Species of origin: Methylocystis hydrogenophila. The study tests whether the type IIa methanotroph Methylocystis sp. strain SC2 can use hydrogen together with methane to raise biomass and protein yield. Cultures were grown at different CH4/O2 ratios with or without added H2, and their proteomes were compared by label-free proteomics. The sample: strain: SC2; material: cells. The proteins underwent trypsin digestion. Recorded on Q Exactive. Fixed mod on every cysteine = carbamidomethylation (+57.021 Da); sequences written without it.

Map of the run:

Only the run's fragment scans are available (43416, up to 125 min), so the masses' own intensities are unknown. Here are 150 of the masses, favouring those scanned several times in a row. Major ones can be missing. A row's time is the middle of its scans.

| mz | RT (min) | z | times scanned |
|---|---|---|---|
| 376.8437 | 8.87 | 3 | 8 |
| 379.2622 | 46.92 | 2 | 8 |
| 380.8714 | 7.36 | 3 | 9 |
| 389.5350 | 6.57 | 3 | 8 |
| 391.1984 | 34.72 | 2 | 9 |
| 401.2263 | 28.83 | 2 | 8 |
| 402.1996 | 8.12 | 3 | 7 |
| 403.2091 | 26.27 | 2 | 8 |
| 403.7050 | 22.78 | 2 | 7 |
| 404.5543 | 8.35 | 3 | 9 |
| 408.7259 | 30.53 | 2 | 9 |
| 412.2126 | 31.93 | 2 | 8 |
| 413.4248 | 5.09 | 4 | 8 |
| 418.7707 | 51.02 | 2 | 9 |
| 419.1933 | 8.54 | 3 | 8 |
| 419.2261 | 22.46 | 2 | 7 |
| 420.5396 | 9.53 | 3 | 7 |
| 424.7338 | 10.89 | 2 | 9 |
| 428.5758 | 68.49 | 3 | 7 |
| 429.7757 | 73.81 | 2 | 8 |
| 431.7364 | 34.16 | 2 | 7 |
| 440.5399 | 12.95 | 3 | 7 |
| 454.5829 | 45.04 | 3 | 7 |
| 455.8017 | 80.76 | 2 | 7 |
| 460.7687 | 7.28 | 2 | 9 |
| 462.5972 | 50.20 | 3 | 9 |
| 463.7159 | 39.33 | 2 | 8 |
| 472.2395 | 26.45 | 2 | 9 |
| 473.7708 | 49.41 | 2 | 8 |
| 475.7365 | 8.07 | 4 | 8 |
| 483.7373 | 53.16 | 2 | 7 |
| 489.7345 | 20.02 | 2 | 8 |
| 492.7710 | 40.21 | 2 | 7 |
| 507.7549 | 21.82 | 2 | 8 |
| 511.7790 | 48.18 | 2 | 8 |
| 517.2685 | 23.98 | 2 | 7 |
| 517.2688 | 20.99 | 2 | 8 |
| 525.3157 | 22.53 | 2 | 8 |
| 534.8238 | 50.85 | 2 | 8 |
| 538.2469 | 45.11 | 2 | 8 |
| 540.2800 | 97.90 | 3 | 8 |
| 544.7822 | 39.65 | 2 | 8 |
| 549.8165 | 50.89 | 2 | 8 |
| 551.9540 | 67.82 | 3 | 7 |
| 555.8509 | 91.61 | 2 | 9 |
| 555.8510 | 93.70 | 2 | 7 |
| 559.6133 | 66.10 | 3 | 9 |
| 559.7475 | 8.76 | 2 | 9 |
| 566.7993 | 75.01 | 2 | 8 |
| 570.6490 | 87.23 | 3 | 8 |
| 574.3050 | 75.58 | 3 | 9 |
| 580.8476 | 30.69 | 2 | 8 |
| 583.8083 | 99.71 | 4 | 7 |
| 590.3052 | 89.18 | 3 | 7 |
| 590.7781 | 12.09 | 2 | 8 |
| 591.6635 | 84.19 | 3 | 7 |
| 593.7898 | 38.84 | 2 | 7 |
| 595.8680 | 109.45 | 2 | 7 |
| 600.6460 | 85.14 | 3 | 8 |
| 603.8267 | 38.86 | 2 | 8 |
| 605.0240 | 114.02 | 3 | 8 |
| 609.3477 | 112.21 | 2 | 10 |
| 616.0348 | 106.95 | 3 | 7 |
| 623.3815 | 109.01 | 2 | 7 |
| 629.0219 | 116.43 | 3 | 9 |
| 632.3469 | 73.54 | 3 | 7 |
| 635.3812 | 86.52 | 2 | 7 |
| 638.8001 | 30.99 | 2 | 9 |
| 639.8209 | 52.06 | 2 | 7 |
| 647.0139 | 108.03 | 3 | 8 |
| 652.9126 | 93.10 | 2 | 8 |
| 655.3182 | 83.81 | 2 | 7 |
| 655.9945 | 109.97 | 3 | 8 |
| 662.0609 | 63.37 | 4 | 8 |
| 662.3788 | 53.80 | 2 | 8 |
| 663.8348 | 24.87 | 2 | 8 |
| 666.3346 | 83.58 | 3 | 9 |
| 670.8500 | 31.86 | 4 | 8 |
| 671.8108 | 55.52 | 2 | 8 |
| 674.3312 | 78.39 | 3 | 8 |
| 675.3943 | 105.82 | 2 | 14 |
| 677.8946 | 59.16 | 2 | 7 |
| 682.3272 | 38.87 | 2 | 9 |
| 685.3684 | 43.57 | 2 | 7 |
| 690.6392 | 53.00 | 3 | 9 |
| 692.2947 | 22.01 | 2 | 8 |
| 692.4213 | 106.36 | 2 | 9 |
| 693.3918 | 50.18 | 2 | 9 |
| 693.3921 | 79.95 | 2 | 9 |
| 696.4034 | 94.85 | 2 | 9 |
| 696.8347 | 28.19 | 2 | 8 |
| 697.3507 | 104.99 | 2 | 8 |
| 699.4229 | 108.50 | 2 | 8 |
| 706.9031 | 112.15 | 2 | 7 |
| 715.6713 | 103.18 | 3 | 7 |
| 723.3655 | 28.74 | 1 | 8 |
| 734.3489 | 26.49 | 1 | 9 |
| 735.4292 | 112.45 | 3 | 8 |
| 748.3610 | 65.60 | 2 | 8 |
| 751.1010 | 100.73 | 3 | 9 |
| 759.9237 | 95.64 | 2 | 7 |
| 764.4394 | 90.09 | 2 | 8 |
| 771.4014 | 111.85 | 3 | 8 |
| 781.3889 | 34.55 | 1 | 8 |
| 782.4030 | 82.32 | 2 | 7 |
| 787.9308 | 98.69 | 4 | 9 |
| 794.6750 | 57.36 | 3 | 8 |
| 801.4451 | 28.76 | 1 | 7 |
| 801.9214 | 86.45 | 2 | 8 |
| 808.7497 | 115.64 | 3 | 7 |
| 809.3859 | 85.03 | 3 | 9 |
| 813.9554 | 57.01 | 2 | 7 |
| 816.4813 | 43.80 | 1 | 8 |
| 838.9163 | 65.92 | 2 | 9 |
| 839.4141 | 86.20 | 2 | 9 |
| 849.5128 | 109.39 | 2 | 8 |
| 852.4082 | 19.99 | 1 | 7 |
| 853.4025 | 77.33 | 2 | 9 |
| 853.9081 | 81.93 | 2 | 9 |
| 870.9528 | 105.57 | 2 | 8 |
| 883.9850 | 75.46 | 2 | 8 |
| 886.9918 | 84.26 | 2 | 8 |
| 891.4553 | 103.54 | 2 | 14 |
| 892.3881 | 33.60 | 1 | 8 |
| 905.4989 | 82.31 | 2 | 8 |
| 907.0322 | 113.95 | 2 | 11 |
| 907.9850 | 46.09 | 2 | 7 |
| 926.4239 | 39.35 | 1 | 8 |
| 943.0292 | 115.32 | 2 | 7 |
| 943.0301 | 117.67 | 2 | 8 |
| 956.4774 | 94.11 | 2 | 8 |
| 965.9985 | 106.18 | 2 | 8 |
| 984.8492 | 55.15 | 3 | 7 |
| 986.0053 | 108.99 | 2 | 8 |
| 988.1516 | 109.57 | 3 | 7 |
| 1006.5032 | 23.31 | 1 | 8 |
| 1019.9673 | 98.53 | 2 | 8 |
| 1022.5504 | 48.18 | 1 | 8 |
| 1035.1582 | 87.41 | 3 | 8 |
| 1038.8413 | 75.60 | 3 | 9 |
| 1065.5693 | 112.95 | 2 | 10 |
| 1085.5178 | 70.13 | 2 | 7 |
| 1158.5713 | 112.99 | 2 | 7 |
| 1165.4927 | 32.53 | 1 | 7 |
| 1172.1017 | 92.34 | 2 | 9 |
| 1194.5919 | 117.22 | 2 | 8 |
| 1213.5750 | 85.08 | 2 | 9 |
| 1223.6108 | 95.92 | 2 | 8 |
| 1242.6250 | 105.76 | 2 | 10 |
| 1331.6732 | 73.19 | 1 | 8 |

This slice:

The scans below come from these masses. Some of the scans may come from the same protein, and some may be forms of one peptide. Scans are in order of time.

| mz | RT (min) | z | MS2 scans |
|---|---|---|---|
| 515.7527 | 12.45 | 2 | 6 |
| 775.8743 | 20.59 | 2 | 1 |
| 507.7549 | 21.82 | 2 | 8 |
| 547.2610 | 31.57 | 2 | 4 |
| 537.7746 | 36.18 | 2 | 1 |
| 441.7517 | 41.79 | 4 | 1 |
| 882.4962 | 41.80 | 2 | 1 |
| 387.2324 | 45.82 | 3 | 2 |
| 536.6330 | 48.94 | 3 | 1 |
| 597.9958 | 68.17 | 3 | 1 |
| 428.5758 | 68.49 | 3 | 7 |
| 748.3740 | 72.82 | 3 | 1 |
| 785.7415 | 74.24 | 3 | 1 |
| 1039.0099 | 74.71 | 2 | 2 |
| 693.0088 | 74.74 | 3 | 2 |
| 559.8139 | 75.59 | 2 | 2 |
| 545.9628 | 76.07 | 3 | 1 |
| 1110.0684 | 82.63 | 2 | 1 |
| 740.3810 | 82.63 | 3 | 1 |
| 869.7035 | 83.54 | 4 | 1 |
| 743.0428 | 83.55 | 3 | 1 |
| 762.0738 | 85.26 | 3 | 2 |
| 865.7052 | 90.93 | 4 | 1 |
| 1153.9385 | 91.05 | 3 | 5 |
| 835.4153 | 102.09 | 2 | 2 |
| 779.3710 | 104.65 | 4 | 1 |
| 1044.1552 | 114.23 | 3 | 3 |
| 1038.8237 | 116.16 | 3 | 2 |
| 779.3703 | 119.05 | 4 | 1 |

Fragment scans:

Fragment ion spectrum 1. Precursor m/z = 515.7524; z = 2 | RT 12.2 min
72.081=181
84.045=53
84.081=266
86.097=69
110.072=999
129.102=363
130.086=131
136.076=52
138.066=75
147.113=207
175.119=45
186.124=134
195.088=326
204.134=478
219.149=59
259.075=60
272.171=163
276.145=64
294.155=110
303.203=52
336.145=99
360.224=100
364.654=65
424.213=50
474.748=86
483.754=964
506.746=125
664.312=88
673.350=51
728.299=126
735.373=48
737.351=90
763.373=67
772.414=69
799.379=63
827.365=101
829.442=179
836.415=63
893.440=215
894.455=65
Peptide candidates:
* HGVTM(+15.99)EGVGK 0.99
Ions assigned: 72.08 = imm(V), 84.05 = imm(E-H2O), 84.08 = imm(K-NH3), 110.07 = imm(H), 129.10 = y1-H2O, 130.09 = y1-NH3, 147.11 = y1, 186.12 = y2-H2O, 195.09 = b2, 204.13 = y2, 276.15 = b3-H2O, 294.16 = b3, 303.20 = y3, 336.15 = b6^2+, 360.22 = y4, 364.65 = b7^2+, 483.75 = precursor-CH4SO^2+, 506.75 = precursor-H2O^2+, 673.35 = y7-CH4SO, 728.30 = b7, 737.35 = y7, 763.37 = b8-CH4SO, 799.38 = a8, 827.37 = b8, 829.44 = y9-CH4SO, 836.42 = y8, 893.44 = y9

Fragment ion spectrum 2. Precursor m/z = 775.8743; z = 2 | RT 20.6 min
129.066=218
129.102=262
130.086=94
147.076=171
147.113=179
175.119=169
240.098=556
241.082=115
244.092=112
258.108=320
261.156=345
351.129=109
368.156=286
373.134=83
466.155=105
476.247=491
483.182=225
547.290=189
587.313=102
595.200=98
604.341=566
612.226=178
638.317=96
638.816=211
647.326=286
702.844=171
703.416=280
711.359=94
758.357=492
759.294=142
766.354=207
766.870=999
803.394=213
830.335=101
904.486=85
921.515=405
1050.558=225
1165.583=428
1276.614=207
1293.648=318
Peptide candidates:
* EQQDEFAVKSQNK 0.99
Ions assigned: 129.10 = y1-H2O, 130.09 = y1-NH3, 147.11 = y1, 240.10 = b2-H2O, 241.08 = b2-NH3, 244.09 = int. QD, 258.11 = b2, 261.16 = y2, 368.16 = b3-H2O, 373.13 = int. QDE, 476.25 = y4, 483.18 = b4-H2O, 587.31 = y5-NH3, 604.34 = y5, 612.23 = b5-H2O, 638.32 = y11-H2O^2+, 638.82 = y11-NH3^2+, 647.33 = y11^2+, 702.84 = y12-NH3^2+, 703.42 = y6, 711.36 = y12^2+, 759.29 = b6-H2O, 766.87 = precursor-H2O^2+, 830.34 = b7-H2O, 904.49 = y8-NH3, 921.52 = y8, 1050.56 = y9, 1165.58 = y10, 1276.61 = y11-NH3, 1293.65 = y11

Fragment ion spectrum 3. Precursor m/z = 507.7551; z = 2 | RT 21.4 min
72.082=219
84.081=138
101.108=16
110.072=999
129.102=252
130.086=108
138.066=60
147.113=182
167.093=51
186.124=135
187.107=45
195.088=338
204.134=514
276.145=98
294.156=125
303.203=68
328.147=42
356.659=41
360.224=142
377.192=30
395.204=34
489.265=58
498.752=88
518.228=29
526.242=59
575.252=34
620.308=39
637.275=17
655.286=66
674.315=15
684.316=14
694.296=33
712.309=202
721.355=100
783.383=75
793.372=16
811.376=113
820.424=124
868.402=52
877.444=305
Relative to scan 1, the neutral mass is about 15.99 Da lighter. Shared peaks include scan 1's b2, b3, y1, y2, y3 and y4. Moved by the same mass, divided by the ion's charge: that scan's b6^2+ to 328.15, b7 to 712.31, b7^2+ to 356.66, b8 to 811.38, y7 to 721.36.
Peptide candidates:
* HGVTMEGVGK 0.99
Ions assigned: 72.08 = imm(V), 84.08 = imm(K-NH3), 101.11 = imm(K), 110.07 = imm(H), 129.10 = y1-H2O, 130.09 = y1-NH3, 147.11 = y1, 167.09 = a2, 186.12 = y2-H2O, 187.11 = y2-NH3, 195.09 = b2, 204.13 = y2, 276.15 = b3-H2O, 294.16 = b3, 303.20 = y3, 328.15 = b6^2+, 356.66 = b7^2+, 360.22 = y4, 377.19 = b4-H2O, 395.20 = b4, 489.27 = y5, 498.75 = precursor-H2O^2+, 526.24 = b5, 620.31 = y6, 637.28 = b6-H2O, 655.29 = b6, 684.32 = a7, 694.30 = b7-H2O, 712.31 = b7, 721.36 = y7, 783.38 = a8, 793.37 = b8-H2O, 811.38 = b8, 820.42 = y8, 868.40 = b9, 877.44 = y9

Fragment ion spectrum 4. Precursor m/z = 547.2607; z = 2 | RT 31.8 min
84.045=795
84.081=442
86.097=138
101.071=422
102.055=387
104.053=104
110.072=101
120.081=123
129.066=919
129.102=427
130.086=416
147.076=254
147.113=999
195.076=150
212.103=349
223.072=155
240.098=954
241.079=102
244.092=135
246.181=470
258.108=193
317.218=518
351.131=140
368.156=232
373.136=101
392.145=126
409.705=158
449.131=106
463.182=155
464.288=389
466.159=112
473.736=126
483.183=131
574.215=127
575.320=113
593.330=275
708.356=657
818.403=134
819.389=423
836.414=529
Compared with scan 2, this peptide measures about 457.23 Da lighter. Shared peaks include that scan's b2 and y1. Moved by the same mass: that scan's y6 to 246.18 (y2 here), y8 to 464.29 (y4 here), y9 to 593.33 (y5 here), y10 to 708.36 (y6 here), y11 to 836.41 (y7 here).
Peptide candidates:
* EQQDEFAVK 0.99
Ions assigned: 84.05 = imm(E-H2O), 84.08 = imm(K-NH3), 101.07 = imm(Q), 102.06 = a1, 120.08 = imm(F), 129.10 = y1-H2O, 130.09 = y1-NH3, 147.11 = y1, 240.10 = b2-H2O, 241.08 = b2-NH3, 244.09 = int. QD, 246.18 = y2, 258.11 = b2, 317.22 = y3, 368.16 = b3-H2O, 373.14 = int. QDE, 392.15 = int. DEF, 409.71 = y7-H2O^2+, 463.18 = int. DEFA, 464.29 = y4, 473.74 = y8-H2O^2+, 483.18 = b4-H2O, 575.32 = y5-H2O, 593.33 = y5, 708.36 = y6, 818.40 = y7-H2O, 819.39 = y7-NH3, 836.41 = y7

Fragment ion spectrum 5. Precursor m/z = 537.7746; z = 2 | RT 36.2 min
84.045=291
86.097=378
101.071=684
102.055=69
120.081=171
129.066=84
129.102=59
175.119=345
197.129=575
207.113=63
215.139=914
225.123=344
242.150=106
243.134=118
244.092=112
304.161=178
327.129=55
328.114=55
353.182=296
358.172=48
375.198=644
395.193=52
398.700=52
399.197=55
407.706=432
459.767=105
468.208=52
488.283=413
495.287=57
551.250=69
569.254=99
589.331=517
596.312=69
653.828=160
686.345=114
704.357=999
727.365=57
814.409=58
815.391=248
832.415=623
Peptide candidates:
* ELQDTLAER 0.99
Ions assigned: 84.05 = imm(E-H2O), 86.10 = imm(L/I), 101.07 = imm(Q), 102.06 = a1, 175.12 = y1, 215.14 = a2, 225.12 = b2-H2O, 242.15 = int. LQ, 243.13 = b2, 244.09 = int. QD, 304.16 = y2, 353.18 = b3-H2O, 358.17 = y3-NH3, 375.20 = y3, 407.71 = y7-H2O^2+, 468.21 = b4-H2O, 488.28 = y4, 569.25 = b5-H2O, 589.33 = y5, 686.35 = y6-H2O, 704.36 = y6, 814.41 = y7-H2O, 815.39 = y7-NH3, 832.42 = y7

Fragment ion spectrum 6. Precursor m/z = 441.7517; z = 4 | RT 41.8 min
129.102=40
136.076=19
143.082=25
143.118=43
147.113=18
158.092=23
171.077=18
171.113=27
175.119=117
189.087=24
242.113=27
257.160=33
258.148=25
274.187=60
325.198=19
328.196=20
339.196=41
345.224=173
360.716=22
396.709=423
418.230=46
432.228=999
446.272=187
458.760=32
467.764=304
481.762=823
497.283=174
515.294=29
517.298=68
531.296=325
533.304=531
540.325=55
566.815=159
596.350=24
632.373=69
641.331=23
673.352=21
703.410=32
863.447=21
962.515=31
Peptide candidates:
* RVVGQHDAVVAVSTAVR 0.99
Ions assigned: 143.12 = int. AV-CO, 158.09 = y1-NH3, 171.08 = int. ST-H2O, 171.11 = int. AV, 175.12 = y1, 189.09 = int. ST, 257.16 = y2-NH3, 258.15 = y5-H2O^2+, 274.19 = y2, 328.20 = y3-NH3, 339.20 = b6^2+, 345.22 = y3, 396.71 = b7^2+, 432.23 = b8^2+, 446.27 = y4, 481.76 = b9^2+, 515.29 = y5-H2O, 531.30 = b10^2+, 533.30 = y5, 540.33 = b5, 566.82 = b11^2+, 632.37 = y6, 703.41 = y7, 863.45 = b8, 962.52 = b9

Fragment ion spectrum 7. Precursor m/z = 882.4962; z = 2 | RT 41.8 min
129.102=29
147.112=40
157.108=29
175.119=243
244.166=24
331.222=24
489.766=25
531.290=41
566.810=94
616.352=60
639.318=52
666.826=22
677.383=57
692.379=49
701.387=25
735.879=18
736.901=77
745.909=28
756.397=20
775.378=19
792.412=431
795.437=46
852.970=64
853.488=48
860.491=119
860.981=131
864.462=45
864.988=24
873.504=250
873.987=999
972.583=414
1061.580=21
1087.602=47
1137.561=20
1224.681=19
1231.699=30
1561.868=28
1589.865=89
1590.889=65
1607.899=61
Same neutral mass as scan 6, in a different charge state and at about the same time. The peaks in common include scan 6's b10^2+, b11^2+ and y1.
Peptide candidates:
* RVVGQHDAVVAVSTAVR 0.98
Ions assigned: 157.11 = y1-H2O, 175.12 = y1, 531.29 = b10^2+, 566.81 = b11^2+, 616.35 = b12^2+, 677.38 = b6, 701.39 = b14-H2O^2+, 736.90 = b15-H2O^2+, 745.91 = b15^2+, 775.38 = b7-NH3, 792.41 = b7, 795.44 = b16^2+, 873.50 = precursor-H2O^2+, 873.99 = precursor-NH3^2+, 972.58 = y10, 1061.58 = b10, 1087.60 = y11, 1224.68 = y12, 1231.70 = b12, 1589.87 = b16, 1590.89 = y16-NH3, 1607.90 = y16

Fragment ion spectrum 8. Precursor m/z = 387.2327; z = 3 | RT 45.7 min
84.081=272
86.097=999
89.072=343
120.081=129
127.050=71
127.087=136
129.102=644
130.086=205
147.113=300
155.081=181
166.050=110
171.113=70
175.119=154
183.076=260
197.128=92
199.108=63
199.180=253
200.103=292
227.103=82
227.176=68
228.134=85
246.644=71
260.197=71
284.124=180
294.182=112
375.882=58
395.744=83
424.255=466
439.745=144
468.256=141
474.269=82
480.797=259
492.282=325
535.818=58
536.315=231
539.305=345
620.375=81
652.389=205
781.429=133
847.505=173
Peptide candidates:
* TPIGVKVYGPK via the M+1 peak 0.60
Ions assigned: 84.08 = imm(K-NH3), 86.10 = imm(L/I), 129.10 = y1-H2O, 130.09 = y1-NH3, 147.11 = y1, 171.11 = a2, 199.11 = b2, 294.18 = b3-H2O, 395.74 = y7^2+, 424.26 = y8^2+, 480.80 = y9^2+, 847.51 = y8

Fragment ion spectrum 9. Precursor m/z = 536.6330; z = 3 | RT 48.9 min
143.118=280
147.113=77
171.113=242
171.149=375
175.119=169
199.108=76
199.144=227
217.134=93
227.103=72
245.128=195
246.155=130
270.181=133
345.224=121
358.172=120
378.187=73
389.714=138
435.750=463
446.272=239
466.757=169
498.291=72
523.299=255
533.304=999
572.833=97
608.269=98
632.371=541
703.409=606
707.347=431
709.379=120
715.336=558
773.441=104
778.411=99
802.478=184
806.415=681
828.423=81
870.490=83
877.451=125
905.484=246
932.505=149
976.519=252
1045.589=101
Against scan 6, the neutral mass is about 156.10 Da lighter. Recurring here: scan 6's y1, y3, y4, y5, y6 and y7. Shifted by that mass: scan 6's b8 to 707.35 (b7 here), b9 to 806.42 (b8 here).
Peptide candidates:
* VVGQHDAVVAVSTAVR 0.99
Ions assigned: 143.12 = int. AV-CO, 171.11 = int. AV, 171.15 = a2, 175.12 = y1, 199.14 = b2, 270.18 = int. AVV, 345.22 = y3, 446.27 = y4, 533.30 = y5, 632.37 = y6, 703.41 = y7, 707.35 = b7, 802.48 = y8, 806.42 = b8, 905.48 = b9, 976.52 = b10

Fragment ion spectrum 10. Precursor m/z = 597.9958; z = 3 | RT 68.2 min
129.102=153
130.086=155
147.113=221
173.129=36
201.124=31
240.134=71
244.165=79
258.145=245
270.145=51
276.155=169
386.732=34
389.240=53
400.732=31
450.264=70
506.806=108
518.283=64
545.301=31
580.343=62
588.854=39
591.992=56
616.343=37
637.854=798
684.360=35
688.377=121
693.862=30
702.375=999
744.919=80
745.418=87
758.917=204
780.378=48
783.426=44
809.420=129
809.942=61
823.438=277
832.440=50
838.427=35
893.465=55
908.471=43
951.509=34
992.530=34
Peptide candidates:
* RRPYQVVLFDEIEK 0.99
Ions assigned: 129.10 = y1-H2O, 130.09 = y1-NH3, 147.11 = y1, 258.15 = y2-H2O, 276.16 = y2, 389.24 = y3, 400.73 = b6^2+, 450.26 = b7^2+, 506.81 = b8^2+, 518.28 = y4, 580.34 = b9^2+, 591.99 = precursor-H2O^3+, 637.85 = b10^2+, 684.36 = b5-NH3, 693.86 = b11-NH3^2+, 702.38 = b11^2+, 758.92 = b12^2+, 780.38 = y6, 783.43 = b6-NH3, 823.44 = b13^2+, 893.47 = y7, 992.53 = y8

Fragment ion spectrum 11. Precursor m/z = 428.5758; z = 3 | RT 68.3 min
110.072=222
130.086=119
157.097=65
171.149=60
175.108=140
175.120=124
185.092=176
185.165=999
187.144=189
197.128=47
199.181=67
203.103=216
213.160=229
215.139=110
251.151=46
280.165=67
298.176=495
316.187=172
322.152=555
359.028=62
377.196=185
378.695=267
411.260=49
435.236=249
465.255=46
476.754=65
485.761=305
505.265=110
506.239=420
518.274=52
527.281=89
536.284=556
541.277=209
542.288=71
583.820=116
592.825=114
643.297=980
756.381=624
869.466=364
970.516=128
Peptide candidates:
* VLTTLLHEMAR 0.99
Ions assigned: 110.07 = imm(H), 175.11 = int. TT-CO, 175.12 = y1, 185.09 = int. TT-H2O, 185.17 = a2, 187.14 = int. LT-CO, 197.13 = int. LT-H2O, 203.10 = int. TT, 213.16 = b2, 215.14 = int. LT, 251.15 = int. LH, 298.18 = int. LTT-H2O, 316.19 = int. LTT, 322.15 = y5^2+, 377.20 = y3, 378.70 = y6^2+, 435.24 = y7^2+, 476.75 = y8-H2O^2+, 485.76 = y8^2+, 506.24 = y4, 527.28 = y9-H2O^2+, 536.28 = y9^2+, 583.82 = y10-H2O^2+, 592.83 = y10^2+, 643.30 = y5, 756.38 = y6, 869.47 = y7, 970.52 = y8

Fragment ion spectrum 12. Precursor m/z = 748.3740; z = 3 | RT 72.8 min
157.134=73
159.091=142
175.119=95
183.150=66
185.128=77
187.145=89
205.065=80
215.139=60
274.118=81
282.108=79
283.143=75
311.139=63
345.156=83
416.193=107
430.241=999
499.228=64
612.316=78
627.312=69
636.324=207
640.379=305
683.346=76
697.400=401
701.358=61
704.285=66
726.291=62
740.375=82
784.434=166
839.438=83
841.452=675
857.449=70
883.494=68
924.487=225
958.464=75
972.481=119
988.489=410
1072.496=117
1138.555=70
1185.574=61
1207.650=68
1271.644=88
Peptide candidates:
* IASWATAGVDPSVM(+15.99)GSGPIPASR 0.99
Ions assigned: 157.13 = a2, 159.09 = imm(W), 175.12 = y1, 185.13 = b2, 205.07 = int. M(+15.99)G, 274.12 = int. SW, 345.16 = int. ASW, 416.19 = int. ASWA, 430.24 = y4, 612.32 = b6-H2O, 636.32 = y13^2+, 640.38 = y6, 683.35 = b7-H2O, 697.40 = y7, 701.36 = b7, 740.38 = b8-H2O, 784.43 = y8, 839.44 = b9-H2O, 841.45 = y9, 857.45 = b9, 924.49 = y10-CH4SO, 972.48 = b10, 988.49 = y10, 1138.56 = b12-H2O, 1207.65 = y13-CH4SO, 1271.64 = y13

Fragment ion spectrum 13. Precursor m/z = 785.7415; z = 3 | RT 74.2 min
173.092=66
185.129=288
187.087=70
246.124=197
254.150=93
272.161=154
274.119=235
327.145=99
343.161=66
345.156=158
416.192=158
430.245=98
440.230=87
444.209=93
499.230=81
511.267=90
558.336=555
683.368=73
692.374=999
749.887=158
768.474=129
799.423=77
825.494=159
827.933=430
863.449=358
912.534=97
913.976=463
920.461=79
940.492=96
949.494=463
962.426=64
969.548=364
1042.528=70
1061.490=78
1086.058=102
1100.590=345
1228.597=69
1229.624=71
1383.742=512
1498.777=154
Compared with scan 12, this peptide measures about 112.10 Da heavier. Shared peaks include that scan's b2. Moved by the same mass, divided by the ion's charge: scan 12's y10 to 1100.59 (y11 here), y13 to 1383.74 (y14 here), y13^2+ to 692.37 (y14^2+ here).
Peptide candidates:
* IASWATAGVDPSVMGSGPIPASRK 0.99
Ions assigned: 173.09 = int. AT, 185.13 = b2, 246.12 = int. SW-CO, 254.15 = b3-H2O, 272.16 = b3, 274.12 = int. SW, 327.15 = int. ASW-H2O, 343.16 = int. AGVD, 345.16 = int. ASW, 416.19 = int. ASWA, 440.23 = b4-H2O, 511.27 = b5-H2O, 558.34 = y5, 683.37 = y14-H2O^2+, 692.37 = y14^2+, 749.89 = y15^2+, 768.47 = y7, 799.42 = y16^2+, 825.49 = y8, 827.93 = y17^2+, 863.45 = y18^2+, 912.53 = y9, 913.98 = y19^2+, 940.49 = y20-H2O^2+, 949.49 = y20^2+, 969.55 = y10, 1042.53 = y21^2+, 1086.06 = y22^2+, 1100.59 = y11, 1383.74 = y14, 1498.78 = y15

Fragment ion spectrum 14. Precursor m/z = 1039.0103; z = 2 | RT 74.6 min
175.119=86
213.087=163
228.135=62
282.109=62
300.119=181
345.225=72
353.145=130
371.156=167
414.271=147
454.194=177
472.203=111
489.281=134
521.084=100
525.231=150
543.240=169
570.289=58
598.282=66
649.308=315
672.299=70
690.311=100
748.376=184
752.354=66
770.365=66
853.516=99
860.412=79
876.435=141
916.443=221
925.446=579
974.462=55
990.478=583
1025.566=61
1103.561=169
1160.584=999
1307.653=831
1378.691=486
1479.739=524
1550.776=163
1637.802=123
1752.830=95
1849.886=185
Peptide candidates:
* AGVPDSATAFGINQVCGSGLR 0.99
Ions assigned: 175.12 = y1, 213.09 = int. PD, 228.14 = b3, 282.11 = int. PDS-H2O, 300.12 = int. PDS, 345.23 = y3, 371.16 = int. PDSA, 472.20 = int. PDSAT, 489.28 = y5, 543.24 = int. PDSATA, 570.29 = a7, 598.28 = b7, 649.31 = y6, 748.38 = y7, 752.35 = b9-H2O, 770.37 = b9, 876.44 = y8, 916.44 = y18-H2O^2+, 925.45 = y18^2+, 974.46 = b11, 990.48 = y9, 1103.56 = y10, 1160.58 = y11, 1307.65 = y12, 1378.69 = y13, 1479.74 = y14, 1550.78 = y15, 1637.80 = y16, 1752.83 = y17, 1849.89 = y18

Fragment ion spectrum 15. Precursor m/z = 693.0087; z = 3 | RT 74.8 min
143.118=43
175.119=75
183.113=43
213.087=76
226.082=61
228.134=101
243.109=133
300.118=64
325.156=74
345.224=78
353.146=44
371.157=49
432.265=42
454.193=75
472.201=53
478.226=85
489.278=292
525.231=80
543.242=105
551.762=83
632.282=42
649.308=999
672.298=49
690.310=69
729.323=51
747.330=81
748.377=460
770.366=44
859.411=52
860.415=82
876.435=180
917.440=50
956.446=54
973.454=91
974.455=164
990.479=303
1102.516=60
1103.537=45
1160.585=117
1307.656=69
Same neutral mass as scan 14, at another charge and at about the same time. Recurring here: that scan's y3, y5, y6, y7, y8, y9, y11 and y12.
Peptide candidates:
* AGVPDSATAFGINQVCGSGLR 0.99
Ions assigned: 175.12 = y1, 213.09 = int. PD, 228.13 = b3, 243.11 = int. NQ, 300.12 = int. PDS, 325.16 = y6^2+, 345.22 = y3, 371.16 = int. PDSA, 472.20 = int. PDSAT, 489.28 = y5, 543.24 = int. PDSATA, 632.28 = y6-NH3, 649.31 = y6, 748.38 = y7, 770.37 = b9, 859.41 = y8-NH3, 876.44 = y8, 917.44 = b10, 956.45 = b11-H2O, 973.45 = y9-NH3, 974.46 = b11, 990.48 = y9, 1160.59 = y11, 1307.66 = y12

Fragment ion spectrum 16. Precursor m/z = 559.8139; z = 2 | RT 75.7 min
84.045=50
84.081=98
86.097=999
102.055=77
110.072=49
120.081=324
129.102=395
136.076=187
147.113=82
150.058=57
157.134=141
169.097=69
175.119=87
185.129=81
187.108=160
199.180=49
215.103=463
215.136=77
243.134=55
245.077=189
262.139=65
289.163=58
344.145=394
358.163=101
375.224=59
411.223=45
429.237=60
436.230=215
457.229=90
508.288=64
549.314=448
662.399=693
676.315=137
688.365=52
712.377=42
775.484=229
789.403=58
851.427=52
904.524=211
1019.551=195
Peptide candidates:
* VDEIILFNR 0.99
Ions assigned: 84.05 = imm(E-H2O), 86.10 = imm(L/I), 102.06 = imm(E), 120.08 = imm(F), 175.12 = y1, 187.11 = a2, 215.10 = b2, 243.13 = int. EI, 245.08 = int. DE, 289.16 = y2, 344.15 = b3, 358.16 = int. DEI, 429.24 = a4, 436.23 = y3, 457.23 = b4, 549.31 = y4, 662.40 = y5, 775.48 = y6, 904.52 = y7, 1019.55 = y8

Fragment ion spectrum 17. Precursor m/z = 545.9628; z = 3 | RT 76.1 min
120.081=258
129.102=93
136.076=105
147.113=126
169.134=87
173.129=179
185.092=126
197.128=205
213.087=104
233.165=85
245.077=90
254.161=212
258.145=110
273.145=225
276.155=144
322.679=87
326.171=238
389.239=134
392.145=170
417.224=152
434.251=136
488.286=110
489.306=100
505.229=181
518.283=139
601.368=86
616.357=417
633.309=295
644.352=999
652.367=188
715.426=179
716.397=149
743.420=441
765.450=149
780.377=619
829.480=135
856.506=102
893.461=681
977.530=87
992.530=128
Relative to scan 10, the neutral mass is about 156.10 Da lighter. Shared peaks include that scan's y1, y2, y3, y4, y6, y7 and y8. Shifted by that mass, divided by the ion's charge: that scan's b6^2+ to 322.68 (b5^2+ here).
Peptide candidates:
* RPYQVVLFDEIEK 0.99
Ions assigned: 120.08 = imm(F), 129.10 = y1-H2O, 136.08 = imm(Y), 147.11 = y1, 245.08 = int. DE, 254.16 = b2, 258.15 = y2-H2O, 273.15 = b4^2+, 276.16 = y2, 322.68 = b5^2+, 389.24 = y3, 392.15 = int. FDE, 417.22 = b3, 505.23 = int. LFDE, 518.28 = y4, 616.36 = a5, 633.31 = y5, 644.35 = b5, 715.43 = a6, 743.42 = b6, 780.38 = y6, 856.51 = b7, 893.46 = y7, 992.53 = y8
Likely interfering peptide: EMLDILAER, 2+, precursor 545.28. Ions: 488.29 = y4, 601.37 = y5, 716.40 = y6, 829.48 = y7

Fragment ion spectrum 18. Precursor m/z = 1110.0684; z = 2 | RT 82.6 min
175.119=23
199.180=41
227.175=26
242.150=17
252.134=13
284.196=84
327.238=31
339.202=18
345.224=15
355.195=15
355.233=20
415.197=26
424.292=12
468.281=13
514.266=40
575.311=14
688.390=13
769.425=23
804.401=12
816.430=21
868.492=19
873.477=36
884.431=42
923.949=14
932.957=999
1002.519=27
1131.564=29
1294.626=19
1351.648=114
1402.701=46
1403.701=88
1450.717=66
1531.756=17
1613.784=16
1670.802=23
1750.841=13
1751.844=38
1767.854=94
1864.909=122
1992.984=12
Peptide candidates:
* LIGAPPGYVGYEEGGALTEAVR 0.99
Ions assigned: 175.12 = y1, 199.18 = a2, 227.18 = b2, 242.15 = int. IGA, 252.13 = int. PPG, 284.20 = b3, 327.24 = a4, 339.20 = int. IGAP, 345.22 = y3, 355.23 = b4, 415.20 = int. PPGY, 514.27 = int. PPGYV, 575.31 = y5, 769.43 = b8, 868.49 = b9, 873.48 = y9, 884.43 = y17^2+, 923.95 = y18-H2O^2+, 932.96 = y18^2+, 1002.52 = y10, 1131.56 = y11, 1294.63 = y12, 1351.65 = y13, 1450.72 = y14, 1613.78 = y15, 1670.80 = y16, 1750.84 = y17-NH3, 1767.85 = y17, 1864.91 = y18
Likely interfering peptide: IPSAVGYQPTLATDMGALQER, 2+, precursor 1109.56. Ions: 468.28 = b5, 804.40 = y7, 816.43 = b8, 1402.70 = y13

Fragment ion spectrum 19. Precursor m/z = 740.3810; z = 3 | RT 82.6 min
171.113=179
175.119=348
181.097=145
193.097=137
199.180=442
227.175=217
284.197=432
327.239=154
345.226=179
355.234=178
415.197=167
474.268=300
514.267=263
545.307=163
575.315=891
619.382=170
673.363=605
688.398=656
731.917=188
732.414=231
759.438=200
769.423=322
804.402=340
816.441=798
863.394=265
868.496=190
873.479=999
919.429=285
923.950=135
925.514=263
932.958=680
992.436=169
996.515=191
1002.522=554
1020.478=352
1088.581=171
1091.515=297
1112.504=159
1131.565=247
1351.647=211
Same neutral mass as scan 18, at another charge and at about the same time. Recurring here: that scan's y1, y3, y5, y9, y10, y11, y13 and y18^2+.
Peptide candidates:
* LIGAPPGYVGYEEGGALTEAVR 0.99
Ions assigned: 171.11 = int. IG, 175.12 = y1, 199.18 = a2, 227.18 = b2, 284.20 = b3, 327.24 = a4, 345.23 = y3, 355.23 = b4, 415.20 = int. PPGY, 474.27 = y4, 514.27 = int. PPGYV, 575.32 = y5, 688.40 = y6, 759.44 = y7, 769.42 = b8, 868.50 = b9, 873.48 = y9, 923.95 = y18-H2O^2+, 925.51 = b10, 932.96 = y18^2+, 1002.52 = y10, 1088.58 = b11, 1131.57 = y11, 1351.65 = y13
Likely interfering peptide: IPSAVGYQPTLATDMGALQER, 3+, precursor 740.04. Ions: 545.31 = y4, 673.36 = y6, 804.40 = y7, 919.43 = y8, 1020.48 = y9, 1091.52 = y10

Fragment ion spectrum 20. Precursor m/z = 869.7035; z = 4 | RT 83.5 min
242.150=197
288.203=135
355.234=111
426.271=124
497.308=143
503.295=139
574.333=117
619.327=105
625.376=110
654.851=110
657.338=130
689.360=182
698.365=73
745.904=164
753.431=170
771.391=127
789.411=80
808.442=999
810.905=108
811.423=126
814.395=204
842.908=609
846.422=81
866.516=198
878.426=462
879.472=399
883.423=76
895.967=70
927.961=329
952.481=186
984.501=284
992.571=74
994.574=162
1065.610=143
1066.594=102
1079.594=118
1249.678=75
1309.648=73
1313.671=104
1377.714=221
Peptide candidates:
* AVALAAQQIQAGDASIIVAGGQESM(+15.99)SLAPHASQLR 0.99
Ions assigned: 242.15 = b3, 288.20 = y2, 355.23 = b4, 426.27 = b5, 497.31 = b6, 503.30 = y4, 574.33 = y5, 625.38 = b7, 657.34 = y12^2+, 753.43 = b8, 808.44 = y7, 810.91 = y16-CH4SO^2+, 814.40 = y15^2+, 842.91 = y16^2+, 846.42 = y17-CH4SO^2+, 866.52 = b9, 878.43 = y17^2+, 879.47 = y8, 895.97 = y18-CH4SO^2+, 927.96 = y18^2+, 984.50 = y19^2+, 992.57 = y9, 994.57 = b10, 1065.61 = b11, 1079.59 = y10, 1313.67 = y12, 1377.71 = b15-H2O

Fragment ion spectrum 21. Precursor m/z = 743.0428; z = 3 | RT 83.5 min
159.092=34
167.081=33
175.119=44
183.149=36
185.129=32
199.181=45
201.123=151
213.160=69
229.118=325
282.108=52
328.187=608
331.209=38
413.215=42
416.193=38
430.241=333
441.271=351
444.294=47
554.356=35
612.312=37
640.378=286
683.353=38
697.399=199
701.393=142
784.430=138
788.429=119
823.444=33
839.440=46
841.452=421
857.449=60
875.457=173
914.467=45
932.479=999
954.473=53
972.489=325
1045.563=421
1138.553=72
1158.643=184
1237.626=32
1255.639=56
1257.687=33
Relative to scan 12, this peptide measures about 15.99 Da lighter. The peaks in common include that scan's b2, b9, y1, y4, y6, y7, y8 and y9.
Peptide candidates:
* IASWATAGVDPSVMGSGPIPASR 0.90
Ions assigned: 159.09 = imm(W), 175.12 = y1, 185.13 = b2, 413.22 = y4-NH3, 416.19 = int. ASWA, 430.24 = y4, 612.31 = b6-H2O, 640.38 = y6, 683.35 = b7-H2O, 697.40 = y7, 784.43 = y8, 823.44 = y9-H2O, 839.44 = b9-H2O, 841.45 = y9, 857.45 = b9, 954.47 = b10-H2O, 1138.55 = b12-H2O, 1237.63 = b13-H2O, 1255.64 = b13
Likely interfering peptide: DIVLIGSSGAELGVR, 2+, precursor 743.42. Ions: 229.12 = b2, 328.19 = b3, 331.21 = y3, 441.27 = b4, 444.29 = y4, 554.36 = b5, 701.39 = y7, 788.43 = y8, 875.46 = y9, 932.48 = y10, 1045.56 = y11, 1158.64 = y12

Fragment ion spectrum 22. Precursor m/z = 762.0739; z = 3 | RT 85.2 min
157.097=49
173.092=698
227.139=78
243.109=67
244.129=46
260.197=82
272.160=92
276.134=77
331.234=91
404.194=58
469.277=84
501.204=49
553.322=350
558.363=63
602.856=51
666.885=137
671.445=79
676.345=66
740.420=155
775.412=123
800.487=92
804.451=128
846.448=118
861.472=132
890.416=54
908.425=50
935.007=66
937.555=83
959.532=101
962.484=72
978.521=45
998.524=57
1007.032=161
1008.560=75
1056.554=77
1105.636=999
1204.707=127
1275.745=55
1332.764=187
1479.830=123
Peptide candidates:
* TAVGSFNGAFGAVPAHELGAVAIK 0.99
Ions assigned: 157.10 = int. VG, 173.09 = b2, 243.11 = int. NGA, 244.13 = int. VGS, 260.20 = y2, 272.16 = b3, 276.13 = int. GAF, 331.23 = y3, 469.28 = y9^2+, 553.32 = y11^2+, 558.36 = y6, 602.86 = y12^2+, 666.89 = y14^2+, 671.45 = y7, 740.42 = y15^2+, 800.49 = y8, 804.45 = y17^2+, 861.47 = y18^2+, 935.01 = y19^2+, 937.56 = y9, 978.52 = y20^2+, 998.52 = y21-NH3^2+, 1007.03 = y21^2+, 1105.64 = y11, 1204.71 = y12, 1275.75 = y13, 1332.76 = y14, 1479.83 = y15

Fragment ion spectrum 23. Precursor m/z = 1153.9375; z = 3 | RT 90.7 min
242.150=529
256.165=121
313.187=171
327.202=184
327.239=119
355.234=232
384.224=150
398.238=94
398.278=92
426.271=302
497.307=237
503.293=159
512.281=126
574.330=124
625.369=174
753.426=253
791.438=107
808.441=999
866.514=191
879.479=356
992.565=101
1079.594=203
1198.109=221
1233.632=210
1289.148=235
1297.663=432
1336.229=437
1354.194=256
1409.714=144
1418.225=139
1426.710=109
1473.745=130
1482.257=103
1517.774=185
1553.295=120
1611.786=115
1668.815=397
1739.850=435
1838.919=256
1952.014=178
Compared with scan 20, the neutral mass is about 15.99 Da lighter. Recurring here: scan 20's b8, b9, y4, y5, y7, y8, y9 and y10. Moved by the same mass: that scan's y12 to 1297.66.
Peptide candidates:
* AVALAAQQIQAGDASIIVAGGQESMSLAPHASQLR 0.99
Ions assigned: 242.15 = b3, 256.17 = int. ALA, 313.19 = int. IQA, 327.20 = int. ALAA, 327.24 = a4, 355.23 = b4, 384.22 = int. LAAQ, 398.28 = a5, 426.27 = b5, 497.31 = b6, 503.29 = y4, 574.33 = y5, 625.37 = b7, 753.43 = b8, 808.44 = y7, 866.51 = b9, 879.48 = y8, 992.57 = y9, 1079.59 = y10, 1198.11 = y24^2+, 1233.63 = y25^2+, 1289.15 = y26-NH3^2+, 1297.66 = y12, 1354.19 = y27^2+, 1409.71 = y28-NH3^2+, 1418.23 = y28^2+, 1426.71 = y13, 1473.75 = y29-NH3^2+, 1482.26 = y29^2+, 1517.77 = y30^2+, 1553.30 = y31^2+, 1611.79 = y15, 1668.82 = y16, 1739.85 = y17, 1838.92 = y18, 1952.01 = y19

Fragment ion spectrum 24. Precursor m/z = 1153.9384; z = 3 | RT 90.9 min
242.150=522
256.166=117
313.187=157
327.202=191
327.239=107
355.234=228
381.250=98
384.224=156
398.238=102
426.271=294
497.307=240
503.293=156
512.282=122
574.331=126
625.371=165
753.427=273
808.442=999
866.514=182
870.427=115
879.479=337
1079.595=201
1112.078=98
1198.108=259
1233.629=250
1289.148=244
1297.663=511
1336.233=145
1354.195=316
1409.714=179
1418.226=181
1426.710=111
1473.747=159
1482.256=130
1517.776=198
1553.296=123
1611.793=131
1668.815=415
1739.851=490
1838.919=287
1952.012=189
Same precursor as scan 23 and at about the same time. Shared peaks include that scan's y19, y24^2+, y25^2+, y27^2+, y28^2+, y29^2+, y30^2+ and y31^2+.
Peptide candidates:
* AVALAAQQIQAGDASIIVAGGQESMSLAPHASQLR 0.99
Ions assigned: 242.15 = b3, 256.17 = int. ALA, 313.19 = int. IQA, 327.20 = int. ALAA, 327.24 = a4, 355.23 = b4, 384.22 = int. LAAQ, 426.27 = b5, 497.31 = b6, 503.29 = y4, 574.33 = y5, 625.37 = b7, 753.43 = b8, 808.44 = y7, 866.51 = b9, 870.43 = y17^2+, 879.48 = y8, 1079.60 = y10, 1112.08 = y22^2+, 1198.11 = y24^2+, 1233.63 = y25^2+, 1289.15 = y26-NH3^2+, 1297.66 = y12, 1354.20 = y27^2+, 1409.71 = y28-NH3^2+, 1418.23 = y28^2+, 1426.71 = y13, 1473.75 = y29-NH3^2+, 1482.26 = y29^2+, 1517.78 = y30^2+, 1553.30 = y31^2+, 1611.79 = y15, 1668.82 = y16, 1739.85 = y17, 1838.92 = y18, 1952.01 = y19

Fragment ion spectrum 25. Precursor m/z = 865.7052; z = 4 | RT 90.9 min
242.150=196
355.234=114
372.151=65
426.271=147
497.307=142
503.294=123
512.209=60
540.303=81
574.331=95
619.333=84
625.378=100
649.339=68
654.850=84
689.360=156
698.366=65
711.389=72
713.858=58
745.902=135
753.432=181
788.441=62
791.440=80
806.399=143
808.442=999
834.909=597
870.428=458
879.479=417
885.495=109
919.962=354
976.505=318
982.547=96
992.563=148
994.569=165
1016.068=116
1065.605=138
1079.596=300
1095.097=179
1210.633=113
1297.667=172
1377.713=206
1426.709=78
Same neutral mass as scan 23, at another charge and at about the same time. The peaks in common include that scan's y4, y5, y7, y8, y9, y10, y12 and y13.
Peptide candidates:
* AVALAAQQIQAGDASIIVAGGQESMSLAPHASQLR 0.99
Ions assigned: 242.15 = b3, 355.23 = b4, 372.15 = int. QAGD, 426.27 = b5, 497.31 = b6, 503.29 = y4, 540.30 = y10^2+, 574.33 = y5, 649.34 = y12^2+, 711.39 = y6, 713.86 = y13^2+, 753.43 = b8, 806.40 = y15^2+, 808.44 = y7, 834.91 = y16^2+, 870.43 = y17^2+, 879.48 = y8, 919.96 = y18^2+, 976.51 = y19^2+, 992.56 = y9, 994.57 = b10, 1065.61 = b11, 1079.60 = y10, 1210.63 = y11, 1297.67 = y12, 1377.71 = b15-H2O, 1426.71 = y13

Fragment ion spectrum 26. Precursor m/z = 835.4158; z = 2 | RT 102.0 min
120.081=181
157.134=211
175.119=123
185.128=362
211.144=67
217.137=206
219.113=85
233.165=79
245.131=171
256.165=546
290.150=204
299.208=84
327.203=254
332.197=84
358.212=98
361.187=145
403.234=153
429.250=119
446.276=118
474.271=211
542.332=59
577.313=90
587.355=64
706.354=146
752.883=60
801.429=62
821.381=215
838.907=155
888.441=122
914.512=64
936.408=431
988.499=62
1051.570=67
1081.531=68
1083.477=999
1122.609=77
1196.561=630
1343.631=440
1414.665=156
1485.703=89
Peptide candidates:
* ALAAFLFDDETAMVR 0.99
Ions assigned: 120.08 = imm(F), 157.13 = a2, 175.12 = y1, 185.13 = b2, 219.11 = int. AF, 256.17 = b3, 290.15 = int. AAF, 299.21 = a4, 327.20 = b4, 332.20 = int. AFL, 403.23 = int. LAAF, 446.28 = a5, 474.27 = b5, 577.31 = y5, 587.36 = b6, 706.35 = y6, 821.38 = y7, 936.41 = y8, 1083.48 = y9, 1196.56 = y10, 1343.63 = y11, 1414.67 = y12, 1485.70 = y13

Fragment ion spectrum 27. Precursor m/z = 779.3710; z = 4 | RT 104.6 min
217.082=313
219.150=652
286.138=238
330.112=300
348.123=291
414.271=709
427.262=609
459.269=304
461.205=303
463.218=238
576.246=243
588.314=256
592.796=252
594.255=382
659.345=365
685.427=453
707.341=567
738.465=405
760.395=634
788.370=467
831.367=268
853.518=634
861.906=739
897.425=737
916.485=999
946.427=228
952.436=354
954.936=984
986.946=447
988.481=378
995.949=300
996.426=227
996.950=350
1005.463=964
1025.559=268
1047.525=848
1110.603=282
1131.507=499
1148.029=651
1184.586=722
Peptide candidates:
* FVDTMIIDGLTDAFNNYHMGVTAENVAR 0.99
Ions assigned: 217.08 = int. DT, 219.15 = a2, 286.14 = int. IDG, 330.11 = int. DTM-H2O, 348.12 = int. DTM, 459.27 = y4, 461.21 = int. DTMI, 463.22 = b4, 576.25 = b5-H2O, 588.31 = y5, 592.80 = y11^2+, 594.26 = b5, 659.35 = y6, 707.34 = b6, 760.40 = y7, 788.37 = y14^2+, 861.91 = y15^2+, 897.43 = y16^2+, 916.49 = y9, 946.43 = y17-NH3^2+, 954.94 = y17^2+, 996.95 = y18-NH3^2+, 1005.46 = y18^2+, 1047.53 = y10, 1148.03 = y21^2+, 1184.59 = y11

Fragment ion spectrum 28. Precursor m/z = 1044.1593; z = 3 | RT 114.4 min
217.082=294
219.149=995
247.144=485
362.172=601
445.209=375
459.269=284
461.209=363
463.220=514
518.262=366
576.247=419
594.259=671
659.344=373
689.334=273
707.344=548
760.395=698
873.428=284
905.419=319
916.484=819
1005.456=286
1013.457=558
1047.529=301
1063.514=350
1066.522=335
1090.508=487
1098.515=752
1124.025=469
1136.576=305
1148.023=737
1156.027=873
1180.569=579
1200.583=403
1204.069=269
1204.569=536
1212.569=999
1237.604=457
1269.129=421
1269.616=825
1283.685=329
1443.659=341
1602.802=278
Against scan 27, this peptide measures about 16.00 Da heavier. The peaks in common include that scan's b4, b5, b6, y4, y6, y7 and y9. Shifted by that mass, divided by the ion's charge: that scan's y10 to 1063.51, y11 to 1200.58, y16^2+ to 905.42, y18^2+ to 1013.46, y21^2+ to 1156.03.
Peptide candidates:
* FVDTMIIDGLTDAFNNYHM(+15.99)GVTAENVAR 0.98
Ions assigned: 217.08 = int. DT, 219.15 = a2, 247.14 = b2, 362.17 = b3, 445.21 = b4-H2O, 459.27 = y4, 461.21 = int. DTMI, 463.22 = b4, 576.25 = b5-H2O, 594.26 = b5, 659.34 = y6, 689.33 = b6-H2O, 707.34 = b6, 760.40 = y7, 873.43 = y16-CH4SO^2+, 905.42 = y16^2+, 916.48 = y9, 1013.46 = y18^2+, 1063.51 = y10, 1098.52 = y20^2+, 1124.03 = y21-CH4SO^2+, 1136.58 = y11-CH4SO, 1156.03 = y21^2+, 1180.57 = y22-CH4SO^2+, 1200.58 = y11, 1212.57 = y22^2+

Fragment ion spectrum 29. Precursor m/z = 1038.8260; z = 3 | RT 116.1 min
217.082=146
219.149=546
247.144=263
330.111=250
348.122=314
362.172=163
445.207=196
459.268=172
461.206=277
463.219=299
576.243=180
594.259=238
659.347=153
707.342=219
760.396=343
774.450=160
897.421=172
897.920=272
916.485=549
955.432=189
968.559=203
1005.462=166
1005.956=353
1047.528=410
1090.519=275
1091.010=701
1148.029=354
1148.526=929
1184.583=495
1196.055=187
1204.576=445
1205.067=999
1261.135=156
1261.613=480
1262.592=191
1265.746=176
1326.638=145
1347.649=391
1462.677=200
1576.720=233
The same neutral mass as scan 27, in a different charge state, but 11 min later. The peaks in common include scan 27's y6, y7, y9, y10, y11, y16^2+, y18^2+ and y21^2+.
Peptide candidates:
* FVDTMIIDGLTDAFNNYHMGVTAENVAR 0.99
Ions assigned: 217.08 = int. DT, 219.15 = a2, 247.14 = b2, 330.11 = int. DTM-H2O, 348.12 = int. DTM, 362.17 = b3, 445.21 = b4-H2O, 459.27 = y4, 461.21 = int. DTMI, 463.22 = b4, 576.24 = b5-H2O, 594.26 = b5, 659.35 = y6, 707.34 = b6, 760.40 = y7, 897.42 = y16^2+, 897.92 = y16^2+ 13C, 916.49 = y9, 1005.46 = y18^2+, 1005.96 = y18^2+ 13C, 1047.53 = y10, 1090.52 = y20^2+, 1148.03 = y21^2+, 1148.53 = y21^2+ 13C, 1184.58 = y11, 1196.06 = y22-NH3^2+, 1204.58 = y22^2+, 1205.07 = y22^2+ 13C, 1326.64 = y24^2+, 1347.65 = y12

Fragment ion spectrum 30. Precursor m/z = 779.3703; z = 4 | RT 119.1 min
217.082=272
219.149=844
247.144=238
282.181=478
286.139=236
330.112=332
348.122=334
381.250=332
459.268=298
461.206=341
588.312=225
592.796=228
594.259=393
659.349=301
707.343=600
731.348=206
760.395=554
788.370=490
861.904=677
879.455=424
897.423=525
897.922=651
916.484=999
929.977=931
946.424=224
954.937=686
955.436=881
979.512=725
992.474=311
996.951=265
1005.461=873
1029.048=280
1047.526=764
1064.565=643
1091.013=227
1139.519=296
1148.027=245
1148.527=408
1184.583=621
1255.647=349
The same precursor as scan 27, but 14 min later. The peaks in common include that scan's y11, y11^2+, y14^2+, y15^2+, y16^2+, y17^2+, y18^2+ and y21^2+.
Peptide candidates:
* FVDTMIIDGLTDAFNNYHMGVTAENVAR 0.99
Ions assigned: 217.08 = int. DT, 219.15 = a2, 247.14 = b2, 286.14 = int. IDG, 330.11 = int. DTM-H2O, 348.12 = int. DTM, 459.27 = y4, 461.21 = int. DTMI, 588.31 = y5, 592.80 = y11^2+, 594.26 = b5, 659.35 = y6, 707.34 = b6, 731.35 = y13^2+, 760.40 = y7, 788.37 = y14^2+, 861.90 = y15^2+, 897.42 = y16^2+, 897.92 = y16^2+ 13C, 916.48 = y9, 946.42 = y17-NH3^2+, 954.94 = y17^2+, 955.44 = y17^2+ 13C, 992.47 = b9, 996.95 = y18-NH3^2+, 1005.46 = y18^2+, 1047.53 = y10, 1139.52 = y21-NH3^2+, 1148.03 = y21^2+, 1148.53 = y21^2+ 13C, 1184.58 = y11

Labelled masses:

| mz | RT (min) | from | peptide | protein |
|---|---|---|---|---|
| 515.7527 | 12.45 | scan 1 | HGVTM(+15.99)EGVGK | Beta-ketothiolase (A0A3G8M3U8) |
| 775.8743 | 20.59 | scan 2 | EQQDEFAVKSQNK | Beta-ketothiolase (A0A3G8M3U8) |
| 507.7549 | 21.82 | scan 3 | HGVTMEGVGK | Beta-ketothiolase (A0A3G8M3U8) |
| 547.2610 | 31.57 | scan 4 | EQQDEFAVK | Beta-ketothiolase (A0A3G8M3U8) |
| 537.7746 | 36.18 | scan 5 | ELQDTLAER | clpB |
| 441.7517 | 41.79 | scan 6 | RVVGQHDAVVAVSTAVR | clpB |
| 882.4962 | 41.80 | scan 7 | RVVGQHDAVVAVSTAVR | clpB |
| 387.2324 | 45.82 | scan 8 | TPIGVKVYGPK via the M+1 peak (uncertain) | Cation transporter (A0A9W6GZ77), if the peptide is right |
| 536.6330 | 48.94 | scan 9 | VVGQHDAVVAVSTAVR | clpB |
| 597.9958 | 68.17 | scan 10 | RRPYQVVLFDEIEK | clpB |
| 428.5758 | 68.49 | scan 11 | VLTTLLHEMAR | Beta-ketothiolase (A0A3G8M3U8) |
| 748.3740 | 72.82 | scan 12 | IASWATAGVDPSVM(+15.99)GSGPIPASR | a variant or close relative of Beta-ketothiolase (A0A3G8M3U8) |
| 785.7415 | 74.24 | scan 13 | IASWATAGVDPSVMGSGPIPASRK | a variant or close relative of Beta-ketothiolase (A0A3G8M3U8) |
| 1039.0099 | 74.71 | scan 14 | AGVPDSATAFGINQVCGSGLR | Beta-ketothiolase (A0A3G8M3U8) |
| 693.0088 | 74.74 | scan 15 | AGVPDSATAFGINQVCGSGLR | Beta-ketothiolase (A0A3G8M3U8) |
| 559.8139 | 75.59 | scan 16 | VDEIILFNR | clpB |
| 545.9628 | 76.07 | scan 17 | RPYQVVLFDEIEK | clpB |
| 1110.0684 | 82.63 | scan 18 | LIGAPPGYVGYEEGGALTEAVR | clpB |
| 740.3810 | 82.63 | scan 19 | LIGAPPGYVGYEEGGALTEAVR | clpB |
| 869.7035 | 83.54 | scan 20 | AVALAAQQIQAGDASIIVAGGQESM(+15.99)SLAPHASQLR | Beta-ketothiolase (A0A3G8M3U8) |
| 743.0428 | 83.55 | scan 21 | IASWATAGVDPSVMGSGPIPASR | a variant or close relative of Beta-ketothiolase (A0A3G8M3U8) |
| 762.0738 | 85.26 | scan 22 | TAVGSFNGAFGAVPAHELGAVAIK | Beta-ketothiolase (A0A3G8M3U8) |
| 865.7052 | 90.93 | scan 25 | AVALAAQQIQAGDASIIVAGGQESMSLAPHASQLR | Beta-ketothiolase (A0A3G8M3U8) |
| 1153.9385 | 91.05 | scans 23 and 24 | AVALAAQQIQAGDASIIVAGGQESMSLAPHASQLR | Beta-ketothiolase (A0A3G8M3U8) |
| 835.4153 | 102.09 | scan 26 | ALAAFLFDDETAMVR | clpB |
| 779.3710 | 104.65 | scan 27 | FVDTMIIDGLTDAFNNYHMGVTAENVAR | Beta-ketothiolase (A0A3G8M3U8) |
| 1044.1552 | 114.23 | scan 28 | FVDTMIIDGLTDAFNNYHM(+15.99)GVTAENVAR | Beta-ketothiolase (A0A3G8M3U8) |
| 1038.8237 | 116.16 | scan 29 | FVDTMIIDGLTDAFNNYHMGVTAENVAR | Beta-ketothiolase (A0A3G8M3U8) |
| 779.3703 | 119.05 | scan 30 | FVDTMIIDGLTDAFNNYHMGVTAENVAR | Beta-ketothiolase (A0A3G8M3U8) |

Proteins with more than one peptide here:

- Scans 1, 2, 3, 4, 11, 12, 13, 14, 15, 20, 21, 22, 23, 24, 25, 27, 28, 29 and 30: 10 peptides of Beta-ketothiolase (EHO51_03030, A0A3G8M3U8, Methylocystis rosea) or of its close relatives.
- Scans 5, 6, 7, 9, 10, 16, 17, 18, 19 and 26: 8 peptides of Chaperone protein ClpB (clpB, A0A3G8M8C9, Methylocystis rosea). These scans cover residues 568-584, 616-630, 645-680, 756-764 and 823-831 of its 874 residues.